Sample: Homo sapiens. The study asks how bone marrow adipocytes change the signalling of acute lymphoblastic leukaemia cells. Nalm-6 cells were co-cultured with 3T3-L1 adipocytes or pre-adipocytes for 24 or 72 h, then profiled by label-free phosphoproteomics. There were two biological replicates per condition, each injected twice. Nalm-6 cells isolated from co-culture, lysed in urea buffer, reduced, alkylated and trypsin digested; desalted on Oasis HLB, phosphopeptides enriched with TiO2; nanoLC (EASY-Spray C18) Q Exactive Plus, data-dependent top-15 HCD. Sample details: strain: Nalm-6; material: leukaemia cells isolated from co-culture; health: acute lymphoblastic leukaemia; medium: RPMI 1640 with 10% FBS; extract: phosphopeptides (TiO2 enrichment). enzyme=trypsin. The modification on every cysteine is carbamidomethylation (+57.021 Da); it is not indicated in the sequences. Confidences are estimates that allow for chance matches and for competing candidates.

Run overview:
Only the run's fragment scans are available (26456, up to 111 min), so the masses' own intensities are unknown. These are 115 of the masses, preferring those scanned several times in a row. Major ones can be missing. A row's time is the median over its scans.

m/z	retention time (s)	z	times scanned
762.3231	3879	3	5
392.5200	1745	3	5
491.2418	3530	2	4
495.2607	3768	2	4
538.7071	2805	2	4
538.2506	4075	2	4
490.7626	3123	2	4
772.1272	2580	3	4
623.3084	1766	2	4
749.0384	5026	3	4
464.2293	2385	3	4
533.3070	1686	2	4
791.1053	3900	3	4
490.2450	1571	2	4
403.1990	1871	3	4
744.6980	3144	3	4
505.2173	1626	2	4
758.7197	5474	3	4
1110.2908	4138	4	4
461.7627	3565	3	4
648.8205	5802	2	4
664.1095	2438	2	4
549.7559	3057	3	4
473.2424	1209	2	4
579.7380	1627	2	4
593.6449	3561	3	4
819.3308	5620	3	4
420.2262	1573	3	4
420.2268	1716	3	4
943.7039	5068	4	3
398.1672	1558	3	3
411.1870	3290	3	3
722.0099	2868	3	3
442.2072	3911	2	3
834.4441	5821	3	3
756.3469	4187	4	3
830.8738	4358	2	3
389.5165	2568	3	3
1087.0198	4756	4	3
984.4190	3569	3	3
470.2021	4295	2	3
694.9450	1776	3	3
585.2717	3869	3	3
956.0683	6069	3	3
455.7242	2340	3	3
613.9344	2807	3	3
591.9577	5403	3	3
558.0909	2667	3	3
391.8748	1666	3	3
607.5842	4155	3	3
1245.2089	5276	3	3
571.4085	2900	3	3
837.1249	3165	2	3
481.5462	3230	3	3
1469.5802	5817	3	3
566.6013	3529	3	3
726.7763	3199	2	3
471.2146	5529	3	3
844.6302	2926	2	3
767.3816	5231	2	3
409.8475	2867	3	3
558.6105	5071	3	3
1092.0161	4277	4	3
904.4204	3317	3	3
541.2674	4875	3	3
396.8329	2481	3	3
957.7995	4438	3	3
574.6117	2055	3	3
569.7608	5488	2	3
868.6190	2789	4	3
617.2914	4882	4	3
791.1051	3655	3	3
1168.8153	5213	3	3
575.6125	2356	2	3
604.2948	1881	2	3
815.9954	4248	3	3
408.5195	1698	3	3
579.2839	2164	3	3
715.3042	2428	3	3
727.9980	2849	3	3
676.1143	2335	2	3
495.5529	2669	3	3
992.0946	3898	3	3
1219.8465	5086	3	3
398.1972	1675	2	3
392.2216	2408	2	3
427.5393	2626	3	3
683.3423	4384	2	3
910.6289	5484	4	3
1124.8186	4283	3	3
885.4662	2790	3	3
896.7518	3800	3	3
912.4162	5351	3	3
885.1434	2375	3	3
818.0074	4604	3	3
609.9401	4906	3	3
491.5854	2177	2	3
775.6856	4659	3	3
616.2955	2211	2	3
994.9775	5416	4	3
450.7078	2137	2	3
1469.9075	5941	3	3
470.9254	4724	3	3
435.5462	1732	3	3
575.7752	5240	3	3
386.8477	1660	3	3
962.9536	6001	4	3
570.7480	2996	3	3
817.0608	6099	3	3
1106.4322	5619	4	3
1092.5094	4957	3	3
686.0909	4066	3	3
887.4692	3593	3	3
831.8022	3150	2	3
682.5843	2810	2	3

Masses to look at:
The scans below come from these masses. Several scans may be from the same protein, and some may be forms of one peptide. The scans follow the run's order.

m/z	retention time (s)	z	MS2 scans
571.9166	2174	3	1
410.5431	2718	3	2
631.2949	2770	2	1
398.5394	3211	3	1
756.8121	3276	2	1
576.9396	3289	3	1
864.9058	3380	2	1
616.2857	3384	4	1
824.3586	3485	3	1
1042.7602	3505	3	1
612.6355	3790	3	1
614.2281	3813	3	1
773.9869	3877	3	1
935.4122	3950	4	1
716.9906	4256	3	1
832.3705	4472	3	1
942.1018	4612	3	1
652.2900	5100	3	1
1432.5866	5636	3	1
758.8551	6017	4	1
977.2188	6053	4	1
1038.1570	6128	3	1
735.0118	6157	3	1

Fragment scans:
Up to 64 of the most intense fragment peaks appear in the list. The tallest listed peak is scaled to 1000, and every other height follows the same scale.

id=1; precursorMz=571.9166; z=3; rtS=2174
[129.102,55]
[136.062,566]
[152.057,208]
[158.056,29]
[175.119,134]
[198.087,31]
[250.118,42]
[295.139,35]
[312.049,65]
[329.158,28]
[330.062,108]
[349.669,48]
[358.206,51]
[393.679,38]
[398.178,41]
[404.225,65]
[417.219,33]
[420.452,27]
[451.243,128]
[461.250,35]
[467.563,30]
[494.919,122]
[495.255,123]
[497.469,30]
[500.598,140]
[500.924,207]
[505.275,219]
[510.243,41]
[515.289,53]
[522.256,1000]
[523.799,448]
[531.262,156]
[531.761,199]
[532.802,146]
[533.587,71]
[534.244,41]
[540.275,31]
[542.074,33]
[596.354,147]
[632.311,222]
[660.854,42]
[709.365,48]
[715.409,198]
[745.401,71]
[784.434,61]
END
Assignments:
* 175.119 = y(1)
* 404.225 = y(4)
* 505.275 = y(5)
* 715.409 = y(7)
* 358.206 = y(7)^2
* 510.243 = y(9)^2
* 784.434 = y(8)-H3PO4
* 461.250 = y(9)-H3PO4^2
* 660.854 = y(13)-H3PO4^2
* 198.087 = b(2)-H3PO4
* 295.139 = b(3)-H3PO4
Candidates:
1. QS(ph)PSSKHS(ph)PLTASAR [98%]
From: Histone-lysine N-methyltransferase, H3 lysine-79 specific (DOT1L, Q8TEK3)

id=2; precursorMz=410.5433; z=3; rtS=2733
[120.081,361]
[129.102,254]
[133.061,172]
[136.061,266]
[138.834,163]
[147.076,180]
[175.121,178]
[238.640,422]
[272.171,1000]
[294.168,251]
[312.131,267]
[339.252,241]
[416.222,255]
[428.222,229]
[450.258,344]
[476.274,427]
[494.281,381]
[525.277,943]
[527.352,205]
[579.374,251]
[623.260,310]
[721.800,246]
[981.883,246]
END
Assignments:
* 175.121 = y(1)
* 272.171 = y(2)
* 623.260 = y(5)
* 312.131 = y(5)^2
* 294.168 = b(2)
* 494.281 = b(4)
* 428.222 = y(4)-H3PO4
* 525.277 = y(5)-H3PO4
* 476.274 = b(4)-H2O
* 238.640 = b(4)-H2O^2
Candidates:
1. RHVTLPSS(ph)PR [90%]
2. RHVTLPS(ph)SPR [5%]
The doubt is over which residue is modified.
From: E3 ubiquitin-protein ligase UBR4 (UBR4, Q5T4S7)

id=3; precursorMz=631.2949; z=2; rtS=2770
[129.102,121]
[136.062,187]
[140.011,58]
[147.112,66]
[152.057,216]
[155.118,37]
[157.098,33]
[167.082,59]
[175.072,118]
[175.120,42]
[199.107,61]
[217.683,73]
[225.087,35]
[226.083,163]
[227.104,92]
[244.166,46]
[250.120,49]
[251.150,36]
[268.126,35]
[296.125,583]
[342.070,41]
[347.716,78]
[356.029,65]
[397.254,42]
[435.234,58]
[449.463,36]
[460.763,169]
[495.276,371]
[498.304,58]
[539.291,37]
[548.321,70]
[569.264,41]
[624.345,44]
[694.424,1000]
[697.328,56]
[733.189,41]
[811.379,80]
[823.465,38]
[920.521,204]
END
Assignments:
* 147.112 = y(1)
* 244.166 = y(2)
* 920.521 = y(8)
* 460.763 = y(8)^2
* 175.072 = b(2)
* 342.070 = b(3)
* 129.102 = y(1)-H2O
* 495.276 = y(9)-H3PO4^2
* 435.234 = int SIPH
Candidates:
1. SSS(ph)LSIPHEPK [85%]
From: SH3 and multiple ankyrin repeat domains protein 3 (SHANK3, Q9BYB0)

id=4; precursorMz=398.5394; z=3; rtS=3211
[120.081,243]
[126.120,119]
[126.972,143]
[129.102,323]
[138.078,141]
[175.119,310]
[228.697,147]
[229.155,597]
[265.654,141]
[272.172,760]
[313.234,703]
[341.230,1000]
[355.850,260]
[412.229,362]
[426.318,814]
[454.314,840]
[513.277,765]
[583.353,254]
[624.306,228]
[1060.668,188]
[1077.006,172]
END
Assignments:
* 175.119 = y(1)
* 272.172 = y(2)
* 341.230 = b(3)
* 454.314 = b(4)
* 583.353 = b(5)
* 412.229 = y(4)-H3PO4
* 513.277 = y(5)-H3PO4
* 313.234 = a(3)
* 426.318 = a(4)
Candidates:
1. RALLETAS(ph)PR [98%]
From: Centromere protein T (CENPT, Q96BT3)

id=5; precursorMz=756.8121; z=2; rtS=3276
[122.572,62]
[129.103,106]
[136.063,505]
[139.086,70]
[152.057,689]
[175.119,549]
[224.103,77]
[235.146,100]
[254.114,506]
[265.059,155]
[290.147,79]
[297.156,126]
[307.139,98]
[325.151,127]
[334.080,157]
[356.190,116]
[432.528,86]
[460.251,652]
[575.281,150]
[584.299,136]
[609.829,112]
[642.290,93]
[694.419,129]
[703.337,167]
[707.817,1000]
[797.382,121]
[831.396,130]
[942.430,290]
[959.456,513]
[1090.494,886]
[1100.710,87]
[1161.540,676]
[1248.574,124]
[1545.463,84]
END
Assignments:
* 175.119 = y(1)
* 290.147 = y(2)
* 460.251 = y(4)
* 575.281 = y(5)
* 703.337 = y(6)
* 831.396 = y(7)
* 959.456 = y(8)
* 1090.494 = y(9)
* 1161.540 = y(10)
* 1248.574 = y(11)
* 265.059 = b(2)
* 942.430 = y(8)-NH3
* 254.114 = b(3)-H3PO4
* 334.080 = b(3)-H2O
* 325.151 = b(4)-H3PO4
* 707.817 = p-H3PO4^2
Candidates:
1. S(ph)PSAMQQQDGLDR [99%]
From: TBC1 domain family member 4 (TBC1D4, O60343)

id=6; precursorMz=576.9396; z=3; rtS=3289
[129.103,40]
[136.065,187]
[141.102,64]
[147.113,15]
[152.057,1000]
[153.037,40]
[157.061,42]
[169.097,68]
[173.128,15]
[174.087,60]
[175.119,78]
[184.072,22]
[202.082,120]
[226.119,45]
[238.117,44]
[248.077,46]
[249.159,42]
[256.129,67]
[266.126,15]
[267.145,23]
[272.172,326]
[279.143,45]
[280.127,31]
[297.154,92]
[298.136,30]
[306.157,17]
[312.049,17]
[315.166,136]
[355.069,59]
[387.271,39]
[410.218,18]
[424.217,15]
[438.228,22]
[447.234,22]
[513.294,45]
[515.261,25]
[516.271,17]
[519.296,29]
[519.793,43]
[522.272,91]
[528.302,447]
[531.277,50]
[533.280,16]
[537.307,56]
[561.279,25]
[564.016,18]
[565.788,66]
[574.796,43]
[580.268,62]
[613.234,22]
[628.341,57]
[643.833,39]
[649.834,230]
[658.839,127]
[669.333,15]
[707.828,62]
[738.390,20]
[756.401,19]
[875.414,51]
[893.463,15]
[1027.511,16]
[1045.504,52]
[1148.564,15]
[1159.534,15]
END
Assignments:
* 175.119 = y(1)
* 272.172 = y(2)
* 613.234 = y(5)
* 1159.534 = y(10)
* 580.268 = y(10)^2
* 707.828 = y(13)^2
* 202.082 = b(2)
* 315.166 = b(3)
* 438.228 = b(9)^2
* 515.261 = y(5)-H3PO4
* 628.341 = y(6)-H3PO4
* 756.401 = y(7)-H3PO4
* 893.463 = y(8)-H3PO4
* 447.234 = y(8)-H3PO4^2
* 531.277 = y(10)-H3PO4^2
* 574.796 = y(11)-H3PO4^2
* 658.839 = y(13)-H3PO4^2
* 184.072 = b(2)-H2O
* 297.154 = b(3)-H2O
* 298.136 = b(3)-NH3
* 174.087 = a(2)
* 238.117 = int PAS-H2O
* 256.129 = int PAS
* 306.157 = int PAH
* 424.217 = int PASPA
* 561.279 = int PASPAH
Candidates:
1. NSLPASPAHQLSSS(ph)PR [65%]
2. NSLPASPAHQLS(ph)SSPR [20%]
3. NSLPASPAHQLSS(ph)SPR [15%]
The doubt is over which residue is modified.
From: Histone-lysine N-methyltransferase, H3 lysine-79 specific (DOT1L, Q8TEK3)

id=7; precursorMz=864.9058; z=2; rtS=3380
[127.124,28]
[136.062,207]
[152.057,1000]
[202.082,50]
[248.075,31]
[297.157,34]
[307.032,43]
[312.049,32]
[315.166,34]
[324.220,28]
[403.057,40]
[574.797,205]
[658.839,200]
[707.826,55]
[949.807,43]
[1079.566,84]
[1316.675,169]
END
Assignments:
* 1079.566 = y(10)
* 707.826 = y(13)^2
* 202.082 = b(2)
* 315.166 = b(3)
* 574.797 = y(11)-H3PO4^2
* 1316.675 = y(13)-H3PO4
* 658.839 = y(13)-H3PO4^2
* 297.157 = b(3)-H2O
Candidates:
1. NSLPAS(ph)PAHQLSSSPR [80%]
2. NSLPASPAHQLSSS(ph)PR [5%]
The doubt is over which residue is modified.
From: Histone-lysine N-methyltransferase, H3 lysine-79 specific (DOT1L, Q8TEK3)

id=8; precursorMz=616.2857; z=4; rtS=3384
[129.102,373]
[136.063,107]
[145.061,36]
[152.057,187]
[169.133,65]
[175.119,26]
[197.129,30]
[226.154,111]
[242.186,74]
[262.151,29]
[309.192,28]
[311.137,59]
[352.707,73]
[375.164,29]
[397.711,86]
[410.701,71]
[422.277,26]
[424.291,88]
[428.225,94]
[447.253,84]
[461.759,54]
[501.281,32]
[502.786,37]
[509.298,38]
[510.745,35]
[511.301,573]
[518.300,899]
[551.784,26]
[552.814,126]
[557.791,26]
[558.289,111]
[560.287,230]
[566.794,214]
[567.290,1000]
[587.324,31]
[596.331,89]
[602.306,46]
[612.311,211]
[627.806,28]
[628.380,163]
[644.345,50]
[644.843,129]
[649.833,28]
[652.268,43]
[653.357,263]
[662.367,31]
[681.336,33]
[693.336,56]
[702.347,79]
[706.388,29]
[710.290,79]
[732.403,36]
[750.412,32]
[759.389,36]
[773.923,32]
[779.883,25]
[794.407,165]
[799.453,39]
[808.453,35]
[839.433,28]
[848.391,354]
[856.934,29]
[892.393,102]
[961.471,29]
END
Assignments:
* 628.380 = y(5)
* 560.287 = y(9)^2
* 145.061 = b(2)
* 652.268 = b(6)
* 375.164 = b(7)^2
* 848.391 = b(8)
* 961.471 = b(9)
* 129.102 = y(1)-H2O
* 511.301 = y(9)-H3PO4^2
* 551.784 = y(9)-NH3^2
* 702.347 = y(12)-H3PO4^2
* 856.934 = y(15)-H3PO4^2
* 750.412 = b(8)-H3PO4
* 422.277 = int PKPV
Candidates:
1. SGTT(ph)PKPVINST(ph)PGRT(ph)PLRDK [40%]
2. SGTT(ph)PKPVINS(ph)TPGRT(ph)PLRDK [20%]
3. SGT(ph)TPKPVINST(ph)PGRT(ph)PLRDK [10%]
4. S(ph)GTTPKPVINST(ph)PGRT(ph)PLRDK [5%]
The doubt is over which residue is modified.
From: Cell division cycle 5-like protein (CDC5L, Q99459), if the peptide is right

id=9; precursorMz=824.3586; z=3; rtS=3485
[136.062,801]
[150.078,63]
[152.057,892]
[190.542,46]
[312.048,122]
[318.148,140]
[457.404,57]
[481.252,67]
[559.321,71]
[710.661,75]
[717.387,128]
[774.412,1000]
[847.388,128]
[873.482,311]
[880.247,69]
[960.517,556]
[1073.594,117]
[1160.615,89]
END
Assignments:
* 559.321 = y(5)
* 717.387 = y(7)
* 774.412 = y(8)
* 873.482 = y(9)
* 960.517 = y(10)
* 1073.594 = y(11)
* 1160.615 = y(12)
Candidates:
1. KRTSS(ph)TCS(ph)NESLSVGGTSVTPR [10%]
2. KRTS(ph)STCS(ph)NESLSVGGTSVTPR [10%]
3. KRTS(ph)S(ph)TCSNESLSVGGTSVTPR [10%]
4. KRTSST(ph)CS(ph)NESLSVGGTSVTPR [5%]
The doubt is over which residue is modified.
From: TBC1 domain family member 4 (TBC1D4, O60343), if the peptide is right

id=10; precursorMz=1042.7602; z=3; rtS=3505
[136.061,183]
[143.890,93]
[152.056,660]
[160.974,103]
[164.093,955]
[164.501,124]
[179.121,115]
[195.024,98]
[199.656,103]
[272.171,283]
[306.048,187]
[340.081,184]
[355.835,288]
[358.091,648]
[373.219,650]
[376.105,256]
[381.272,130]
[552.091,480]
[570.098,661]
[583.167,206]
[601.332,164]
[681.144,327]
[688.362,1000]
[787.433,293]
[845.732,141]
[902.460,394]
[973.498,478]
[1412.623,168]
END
Assignments: none
Candidates: unknown

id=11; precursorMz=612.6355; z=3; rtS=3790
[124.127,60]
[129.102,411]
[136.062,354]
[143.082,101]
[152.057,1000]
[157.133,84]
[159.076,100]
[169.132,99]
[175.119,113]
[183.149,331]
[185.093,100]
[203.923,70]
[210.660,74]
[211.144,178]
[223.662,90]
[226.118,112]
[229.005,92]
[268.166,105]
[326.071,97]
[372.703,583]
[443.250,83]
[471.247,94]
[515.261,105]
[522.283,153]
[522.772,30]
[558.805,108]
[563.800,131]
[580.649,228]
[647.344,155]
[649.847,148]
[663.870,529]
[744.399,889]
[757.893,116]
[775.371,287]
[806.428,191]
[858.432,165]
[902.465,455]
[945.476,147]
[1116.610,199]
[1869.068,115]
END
Assignments:
* 647.344 = y(5)
* 744.399 = y(6)
* 372.703 = y(6)^2
* 902.465 = y(8)
* 558.805 = y(10)^2
* 663.870 = y(12)^2
* 159.076 = b(2)
* 326.071 = b(3)
* 129.102 = y(1)-H2O
Candidates:
1. ASS(ph)PSPLTIGTPESQRK [60%]
2. ASSPS(ph)PLTIGTPESQRK [25%]
The doubt is over which residue is modified.
From: mRNA-decapping enzyme 1A (DCP1A, Q9NPI6)

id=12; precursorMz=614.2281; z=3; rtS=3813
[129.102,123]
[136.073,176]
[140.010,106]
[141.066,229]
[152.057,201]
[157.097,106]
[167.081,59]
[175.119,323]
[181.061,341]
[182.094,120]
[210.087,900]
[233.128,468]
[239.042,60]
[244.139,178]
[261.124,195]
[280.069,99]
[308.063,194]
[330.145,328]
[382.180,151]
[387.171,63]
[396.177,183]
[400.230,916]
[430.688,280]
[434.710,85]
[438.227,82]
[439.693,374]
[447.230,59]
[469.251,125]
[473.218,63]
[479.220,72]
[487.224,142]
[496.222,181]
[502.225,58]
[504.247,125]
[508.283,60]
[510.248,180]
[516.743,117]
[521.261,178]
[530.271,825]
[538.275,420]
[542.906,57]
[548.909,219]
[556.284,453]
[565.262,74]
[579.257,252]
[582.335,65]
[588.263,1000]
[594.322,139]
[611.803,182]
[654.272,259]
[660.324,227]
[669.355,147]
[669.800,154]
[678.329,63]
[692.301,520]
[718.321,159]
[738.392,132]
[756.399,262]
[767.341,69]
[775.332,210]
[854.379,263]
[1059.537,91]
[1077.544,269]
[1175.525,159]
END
Assignments: none
Candidates: no confident match

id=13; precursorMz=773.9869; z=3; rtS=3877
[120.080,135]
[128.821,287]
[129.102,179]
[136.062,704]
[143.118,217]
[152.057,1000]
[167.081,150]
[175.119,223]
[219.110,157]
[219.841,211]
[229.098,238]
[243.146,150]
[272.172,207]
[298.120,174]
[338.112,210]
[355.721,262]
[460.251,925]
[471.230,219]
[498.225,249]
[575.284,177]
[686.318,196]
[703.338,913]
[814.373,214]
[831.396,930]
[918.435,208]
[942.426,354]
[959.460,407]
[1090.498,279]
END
Relative to scan 5, the neutral mass is about 807.33 Da heavier. Recurring here: scan 5's y(1), y(4), y(5), y(6), y(7), y(8) and y(9).
Assignments:
* 175.119 = y(1)
* 460.251 = y(4)
* 575.284 = y(5)
* 703.338 = y(6)
* 831.396 = y(7)
* 959.460 = y(8)
* 1090.498 = y(9)
* 338.112 = b(3)
* 686.318 = y(6)-NH3
* 814.373 = y(7)-NH3
* 942.426 = y(8)-NH3
* 471.230 = y(8)-H2O^2
* 143.118 = a(2)
* 243.146 = int NK
Candidates:
1. VAS(ph)PMNKS(ph)PSAMQQQDGLDR [70%]
2. VAS(ph)PMNKSPS(ph)AMQQQDGLDR [15%]
The doubt is over which residue is modified.
From: TBC1 domain family member 4 (TBC1D4, O60343)

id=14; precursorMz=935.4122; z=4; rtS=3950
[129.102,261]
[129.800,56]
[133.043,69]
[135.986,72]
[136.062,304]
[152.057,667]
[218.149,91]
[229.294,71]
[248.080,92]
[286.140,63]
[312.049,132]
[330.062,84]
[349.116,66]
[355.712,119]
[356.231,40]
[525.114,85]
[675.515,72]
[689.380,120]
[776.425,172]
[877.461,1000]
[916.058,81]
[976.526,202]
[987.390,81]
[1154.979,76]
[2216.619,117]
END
Assignments:
* 218.149 = y(2)
* 689.380 = y(7)
* 877.461 = y(9)
* 976.526 = y(10)
* 987.390 = b(18)^2
* 129.102 = y(1)-H2O
* 286.140 = int GDL
* 349.116 = int CST
* 133.043 = imm C(cam)
Candidates:
1. GKSS(ph)PICSTTGDDKLCADSACQQNTVTSSGDLVAK [30%]
2. GKS(ph)SPICSTTGDDKLCADSACQQNTVTSSGDLVAK [10%]
3. GKSSPICS(ph)TTGDDKLCADSACQQNTVTSSGDLVAK [5%]
The doubt is over which residue is modified.
From: A-kinase anchor protein 13 (AKAP13, Q12802), if the peptide is right

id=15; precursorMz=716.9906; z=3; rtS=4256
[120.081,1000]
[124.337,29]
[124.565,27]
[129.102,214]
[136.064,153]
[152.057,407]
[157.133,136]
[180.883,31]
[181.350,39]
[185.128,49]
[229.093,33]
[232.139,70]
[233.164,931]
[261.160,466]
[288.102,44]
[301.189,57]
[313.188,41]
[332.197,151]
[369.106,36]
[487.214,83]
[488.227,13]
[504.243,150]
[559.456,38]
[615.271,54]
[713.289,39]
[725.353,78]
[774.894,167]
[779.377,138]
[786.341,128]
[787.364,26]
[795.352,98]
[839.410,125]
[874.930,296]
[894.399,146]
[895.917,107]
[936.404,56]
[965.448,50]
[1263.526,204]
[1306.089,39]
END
Assignments:
* 504.243 = y(4)
* 779.377 = y(6)
* 894.399 = y(7)
* 965.448 = y(8)
* 261.160 = b(2)
* 332.197 = b(3)
* 129.102 = y(1)-H2O
* 487.214 = y(4)-NH3
* 615.271 = y(5)-NH3
* 1263.526 = y(11)-H3PO4
* 895.917 = y(16)-H3PO4^2
* 936.404 = y(16)-NH3^2
* 233.164 = a(2)
* 157.133 = int LA-CO
* 185.128 = int LA
* 229.093 = int NN
* 313.188 = int ALQ
* 120.081 = imm F
Candidates:
1. FLALQSKNS(ph)DADFQNNEK [75%]
2. FLALQS(ph)KNSDADFQNNEK [10%]
The doubt is over which residue is modified.
From: E3 SUMO-protein ligase NSE2 (NSMCE2, Q96MF7)

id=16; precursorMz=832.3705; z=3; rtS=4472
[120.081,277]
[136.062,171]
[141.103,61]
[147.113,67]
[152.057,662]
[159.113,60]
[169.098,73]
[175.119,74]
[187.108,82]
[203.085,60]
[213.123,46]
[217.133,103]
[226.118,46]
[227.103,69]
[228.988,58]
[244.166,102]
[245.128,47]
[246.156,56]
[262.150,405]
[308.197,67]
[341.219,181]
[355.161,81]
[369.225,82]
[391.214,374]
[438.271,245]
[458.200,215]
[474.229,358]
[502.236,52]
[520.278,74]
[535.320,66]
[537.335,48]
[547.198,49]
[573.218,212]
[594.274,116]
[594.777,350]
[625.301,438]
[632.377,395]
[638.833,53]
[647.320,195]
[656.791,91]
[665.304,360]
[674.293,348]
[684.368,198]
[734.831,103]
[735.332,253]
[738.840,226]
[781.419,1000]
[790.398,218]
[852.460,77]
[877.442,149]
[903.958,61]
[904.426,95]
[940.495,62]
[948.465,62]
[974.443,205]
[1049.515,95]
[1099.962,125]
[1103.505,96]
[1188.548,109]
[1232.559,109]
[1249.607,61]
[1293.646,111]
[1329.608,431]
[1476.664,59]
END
Assignments:
* 175.119 = y(1)
* 262.150 = y(2)
* 474.229 = y(4)
* 684.368 = y(6)
* 781.419 = y(7)
* 391.214 = y(7)^2
* 852.460 = y(8)
* 903.958 = y(19)^2
* 245.128 = y(2)-NH3
* 1293.646 = y(13)-NH3
* 647.320 = y(13)-NH3^2
* 308.197 = int PPI
* 520.278 = int PPIPD
Candidates:
1. S(ph)RS(ph)PTPPSSAGLGSNSAPPIPDSR [20%]
2. SRS(ph)PT(ph)PPSSAGLGSNSAPPIPDSR [20%]
3. S(ph)RSPT(ph)PPSSAGLGSNSAPPIPDSR [15%]
The doubt is over which residue is modified.
From: Calcium homeostasis endoplasmic reticulum protein (CHERP, Q8IWX8), if the peptide is right

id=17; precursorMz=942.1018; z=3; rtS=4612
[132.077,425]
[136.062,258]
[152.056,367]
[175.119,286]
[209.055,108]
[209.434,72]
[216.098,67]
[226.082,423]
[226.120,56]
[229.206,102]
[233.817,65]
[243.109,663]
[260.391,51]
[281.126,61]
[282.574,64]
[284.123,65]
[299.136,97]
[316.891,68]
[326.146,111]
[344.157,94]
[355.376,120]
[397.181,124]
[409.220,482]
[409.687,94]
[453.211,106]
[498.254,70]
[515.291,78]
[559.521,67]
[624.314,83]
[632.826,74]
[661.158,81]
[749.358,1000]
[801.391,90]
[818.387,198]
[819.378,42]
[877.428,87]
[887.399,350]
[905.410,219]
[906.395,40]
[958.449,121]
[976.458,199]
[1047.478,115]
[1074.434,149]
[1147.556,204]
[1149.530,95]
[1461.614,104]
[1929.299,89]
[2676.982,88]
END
Assignments:
* 175.119 = y(1)
* 409.220 = y(3)
* 749.358 = y(6)
* 1074.434 = y(9)
* 1461.614 = y(13)
* 243.109 = b(2)
* 344.157 = b(3)
* 632.826 = b(12)^2
* 818.387 = y(7)-H3PO4
* 905.410 = y(8)-H3PO4
* 453.211 = y(8)-H3PO4^2
* 976.458 = y(9)-H3PO4
* 1047.478 = y(10)-H3PO4
* 226.082 = b(2)-NH3
* 326.146 = b(3)-H2O
* 397.181 = b(4)-H2O
* 624.314 = b(12)-NH3^2
* 216.098 = int SQ
* 226.120 = int PQ
Candidates:
1. NQTALDALHAQTVSQTAASS(ph)PQDAYR [90%]
From: Histone-lysine N-methyltransferase, H3 lysine-79 specific (DOT1L, Q8TEK3)

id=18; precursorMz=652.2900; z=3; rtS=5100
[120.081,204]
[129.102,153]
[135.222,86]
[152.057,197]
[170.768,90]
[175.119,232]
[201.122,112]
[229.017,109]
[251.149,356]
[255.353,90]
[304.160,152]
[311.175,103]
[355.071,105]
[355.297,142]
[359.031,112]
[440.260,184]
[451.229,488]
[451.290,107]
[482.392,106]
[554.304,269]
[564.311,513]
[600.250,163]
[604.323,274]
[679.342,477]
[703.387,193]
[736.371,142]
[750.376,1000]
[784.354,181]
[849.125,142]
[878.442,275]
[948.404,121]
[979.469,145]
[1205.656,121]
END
Assignments:
* 175.119 = y(1)
* 304.160 = y(2)
* 451.229 = y(3)
* 564.311 = y(4)
* 679.342 = y(5)
* 750.376 = y(6)
* 878.442 = y(7)
* 251.149 = b(2)
* 600.250 = b(5)-H2O
* 311.175 = b(6)-H3PO4^2
* 736.371 = b(7)-H3PO4
* 201.122 = int SL
* 120.081 = imm F
Candidates:
1. HLS(ph)SLTDNEQADIFER [60%]
2. HLSS(ph)LTDNEQADIFER [30%]
3. HLSSLT(ph)DNEQADIFER [10%]
The doubt is over which residue is modified.
From: TBC1 domain family member 4 (TBC1D4, O60343)

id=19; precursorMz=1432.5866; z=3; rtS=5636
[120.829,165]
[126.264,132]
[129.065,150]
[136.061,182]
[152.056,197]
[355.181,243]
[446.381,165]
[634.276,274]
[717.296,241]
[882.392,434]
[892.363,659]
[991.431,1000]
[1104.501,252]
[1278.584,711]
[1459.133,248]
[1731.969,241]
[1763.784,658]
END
Assignments:
* 634.276 = y(5)
* 892.363 = y(7)
* 991.431 = y(8)
* 1104.501 = y(9)
* 1278.584 = y(11)
* 1763.784 = y(15)
* 882.392 = y(15)^2
Candidates:
1. LSSSEETESTQCCPGS(ph)PVAQTESPCDLSSIVEEENTDR [25%]
2. LSSSEETESTQCCPGSPVAQTES(ph)PCDLSSIVEEENTDR [5%]
3. LSSSEETES(ph)TQCCPGSPVAQTESPCDLSSIVEEENTDR [5%]
The doubt is over which residue is modified.
From: A-kinase anchor protein 13 (AKAP13, Q12802), if the peptide is right

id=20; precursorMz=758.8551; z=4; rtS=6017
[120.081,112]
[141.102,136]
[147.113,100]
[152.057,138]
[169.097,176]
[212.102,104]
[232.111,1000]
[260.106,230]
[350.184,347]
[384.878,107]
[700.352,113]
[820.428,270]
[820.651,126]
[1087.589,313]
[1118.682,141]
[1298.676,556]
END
Assignments:
* 147.113 = y(1)
* 820.428 = y(6)
* 1087.589 = y(9)
* 1298.676 = y(11)
* 260.106 = b(2)
* 232.111 = a(2)
* 141.102 = int PA-CO
* 169.097 = int PA
* 212.102 = int PN
* 120.081 = imm F
Candidates:
1. CVPAPGAGASGGTS(ph)PSATQPNPAVFIFEHK [35%]
2. CVPAPGAGASGGTSPS(ph)ATQPNPAVFIFEHK [10%]
3. CVPAPGAGAS(ph)GGTSPSATQPNPAVFIFEHK [5%]
4. CVPAPGAGASGGT(ph)SPSATQPNPAVFIFEHK [5%]
The doubt is over which residue is modified.
From: TBC1 domain family member 4 (TBC1D4, O60343), if the peptide is right

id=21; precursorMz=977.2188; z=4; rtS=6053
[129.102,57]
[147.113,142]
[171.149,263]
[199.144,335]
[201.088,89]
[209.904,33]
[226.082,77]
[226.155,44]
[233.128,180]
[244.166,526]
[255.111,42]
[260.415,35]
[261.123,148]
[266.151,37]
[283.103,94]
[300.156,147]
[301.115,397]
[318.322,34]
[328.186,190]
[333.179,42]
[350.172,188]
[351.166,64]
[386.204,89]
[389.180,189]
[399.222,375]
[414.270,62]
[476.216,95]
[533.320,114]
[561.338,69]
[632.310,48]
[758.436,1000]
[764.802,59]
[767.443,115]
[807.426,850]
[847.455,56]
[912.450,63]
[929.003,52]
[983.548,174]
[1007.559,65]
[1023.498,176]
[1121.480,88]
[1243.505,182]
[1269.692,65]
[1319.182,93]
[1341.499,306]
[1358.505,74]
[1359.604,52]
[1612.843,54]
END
Assignments:
* 147.113 = y(1)
* 333.179 = y(3)
* 758.436 = y(7)
* 983.548 = y(10)
* 632.310 = y(12)^2
* 807.426 = y(15)^2
* 301.115 = b(3)
* 129.102 = y(1)-H2O
* 386.204 = y(4)-H2O
* 1319.182 = y(25)-NH3^2
* 226.082 = b(2)-H2O
* 283.103 = b(3)-H2O
* 389.180 = int PYQ
Candidates:
1. ENGLPYQS(ph)PSVPGSMKLSPQDPRPLS(ph)PGALQLAGEK [20%]
2. ENGLPYQSPSVPGSMKLS(ph)PQDPRPLS(ph)PGALQLAGEK [10%]
3. ENGLPYQS(ph)PSVPGSMKLS(ph)PQDPRPLSPGALQLAGEK [10%]
The doubt is over which residue is modified.
From: Histone-lysine N-methyltransferase, H3 lysine-79 specific (DOT1L, Q8TEK3), if the peptide is right

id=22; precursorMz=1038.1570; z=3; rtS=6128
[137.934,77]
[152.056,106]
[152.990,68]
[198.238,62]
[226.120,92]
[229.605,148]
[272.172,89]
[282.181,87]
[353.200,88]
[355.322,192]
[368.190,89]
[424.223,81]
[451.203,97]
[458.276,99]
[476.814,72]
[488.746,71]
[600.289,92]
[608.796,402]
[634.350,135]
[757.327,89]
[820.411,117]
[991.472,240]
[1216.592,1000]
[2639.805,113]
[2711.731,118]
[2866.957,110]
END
Assignments:
* 634.350 = y(6)
* 820.411 = y(8)
* 991.472 = y(10)
* 1216.592 = y(12)
* 608.796 = y(12)^2
* 458.276 = y(4)-H2O
* 600.289 = y(12)-NH3^2
* 282.181 = b(3)-H2O
* 226.120 = int PQ
Candidates:
1. LSVFQQGVDQGLSLS(ph)QEPQGNADASSLTR [20%]
2. LSVFQQGVDQGLS(ph)LSQEPQGNADASSLTR [20%]
3. LS(ph)VFQQGVDQGLSLSQEPQGNADASSLTR [20%]
The doubt is over which residue is modified.
From: Centromere protein T (CENPT, Q96BT3), if the peptide is right

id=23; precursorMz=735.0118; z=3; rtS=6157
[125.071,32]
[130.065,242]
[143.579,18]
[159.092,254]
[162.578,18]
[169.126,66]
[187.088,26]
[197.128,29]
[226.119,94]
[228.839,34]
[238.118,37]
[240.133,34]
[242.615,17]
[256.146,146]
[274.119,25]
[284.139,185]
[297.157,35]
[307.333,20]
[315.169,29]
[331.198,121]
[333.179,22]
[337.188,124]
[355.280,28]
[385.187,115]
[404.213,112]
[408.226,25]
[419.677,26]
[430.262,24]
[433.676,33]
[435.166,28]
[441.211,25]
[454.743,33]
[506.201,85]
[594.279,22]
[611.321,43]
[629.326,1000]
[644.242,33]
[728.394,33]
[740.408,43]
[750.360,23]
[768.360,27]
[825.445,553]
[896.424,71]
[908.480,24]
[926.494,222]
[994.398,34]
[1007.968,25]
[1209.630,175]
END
Assignments:
* 333.179 = y(3)
* 404.213 = y(4)
* 629.326 = y(6)
* 315.169 = y(6)^2
* 728.394 = y(7)
* 825.445 = y(8)
* 926.494 = y(9)
* 1209.630 = y(11)
* 435.166 = b(4)
* 506.201 = b(5)
* 994.398 = b(9)
* 611.321 = y(6)-H2O
* 908.480 = y(9)-H2O
* 454.743 = y(9)-H2O^2
* 238.118 = b(3)-H3PO4
* 337.188 = b(4)-H3PO4
* 408.226 = b(5)-H3PO4
* 768.360 = b(8)-H3PO4
* 896.424 = b(9)-H3PO4
* 197.128 = int PV
* 226.119 = int QP
* 256.146 = int PW-CO
* 274.119 = int SW
* 284.139 = int PW
* 297.157 = int PQA
* 385.187 = int PWT
* 159.092 = imm W
Candidates:
1. APS(ph)VASSWQPWTPVPQAGEK [98%]
From: Pleckstrin homology domain-containing family A member 2 (PLEKHA2, Q9HB19)

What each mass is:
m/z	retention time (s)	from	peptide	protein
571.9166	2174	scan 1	QS(ph)PSSKHS(ph)PLTASAR	DOT1L
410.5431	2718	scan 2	RHVTLPSS(ph)PR (site uncertain)	UBR4
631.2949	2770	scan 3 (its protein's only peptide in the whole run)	SSS(ph)LSIPHEPK	SHANK3 (rests on one peptide)
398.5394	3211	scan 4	RALLETAS(ph)PR	CENPT
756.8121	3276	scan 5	S(ph)PSAMQQQDGLDR	TBC1D4
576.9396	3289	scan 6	NSLPASPAHQLSSS(ph)PR (site uncertain)	DOT1L
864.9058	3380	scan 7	NSLPAS(ph)PAHQLSSSPR (site uncertain)	DOT1L
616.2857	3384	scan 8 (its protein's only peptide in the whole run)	SGTT(ph)PKPVINST(ph)PGRT(ph)PLRDK (only a guess)	CDC5L, if the peptide is right (rests on one peptide)
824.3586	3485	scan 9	KRTSS(ph)TCS(ph)NESLSVGGTSVTPR (only a guess)	TBC1D4, if the peptide is right
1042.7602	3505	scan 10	unknown	-
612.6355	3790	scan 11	ASS(ph)PSPLTIGTPESQRK (site uncertain)	DCP1A
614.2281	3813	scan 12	unknown	-
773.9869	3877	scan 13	VAS(ph)PMNKS(ph)PSAMQQQDGLDR (site uncertain)	TBC1D4
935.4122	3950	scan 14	GKSS(ph)PICSTTGDDKLCADSACQQNTVTSSGDLVAK (only a guess)	AKAP13, if the peptide is right
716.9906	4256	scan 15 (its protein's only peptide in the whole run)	FLALQSKNS(ph)DADFQNNEK (site uncertain)	NSMCE2 (rests on one peptide)
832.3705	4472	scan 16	S(ph)RS(ph)PTPPSSAGLGSNSAPPIPDSR (only a guess)	CHERP, if the peptide is right
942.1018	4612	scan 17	NQTALDALHAQTVSQTAASS(ph)PQDAYR	DOT1L
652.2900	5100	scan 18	HLS(ph)SLTDNEQADIFER (site uncertain)	TBC1D4
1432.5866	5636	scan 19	LSSSEETESTQCCPGS(ph)PVAQTESPCDLSSIVEEENTDR (only a guess)	AKAP13, if the peptide is right
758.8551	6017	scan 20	CVPAPGAGASGGTS(ph)PSATQPNPAVFIFEHK (only a guess)	TBC1D4, if the peptide is right
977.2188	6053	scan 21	ENGLPYQS(ph)PSVPGSMKLSPQDPRPLS(ph)PGALQLAGEK (only a guess)	DOT1L, if the peptide is right
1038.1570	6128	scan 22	LSVFQQGVDQGLSLS(ph)QEPQGNADASSLTR (only a guess)	CENPT, if the peptide is right
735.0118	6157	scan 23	APS(ph)VASSWQPWTPVPQAGEK	PLEKHA2

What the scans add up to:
- Scans 1, 6, 7 and 17: 3 peptides of Histone-lysine N-methyltransferase, H3 lysine-79 specific (DOT1L, Q8TEK3). These scans cover residues 429-454, 996-1011 and 1058-1072 of its 1537 residues. Scan 21 may belong here too.
- Scans 5, 13 and 18: 3 peptides of TBC1 domain family member 4 (TBC1D4, O60343). These scans cover residues 483-498 and 780-799 of its 1298 residues. Scans 9 and 20 may belong here too.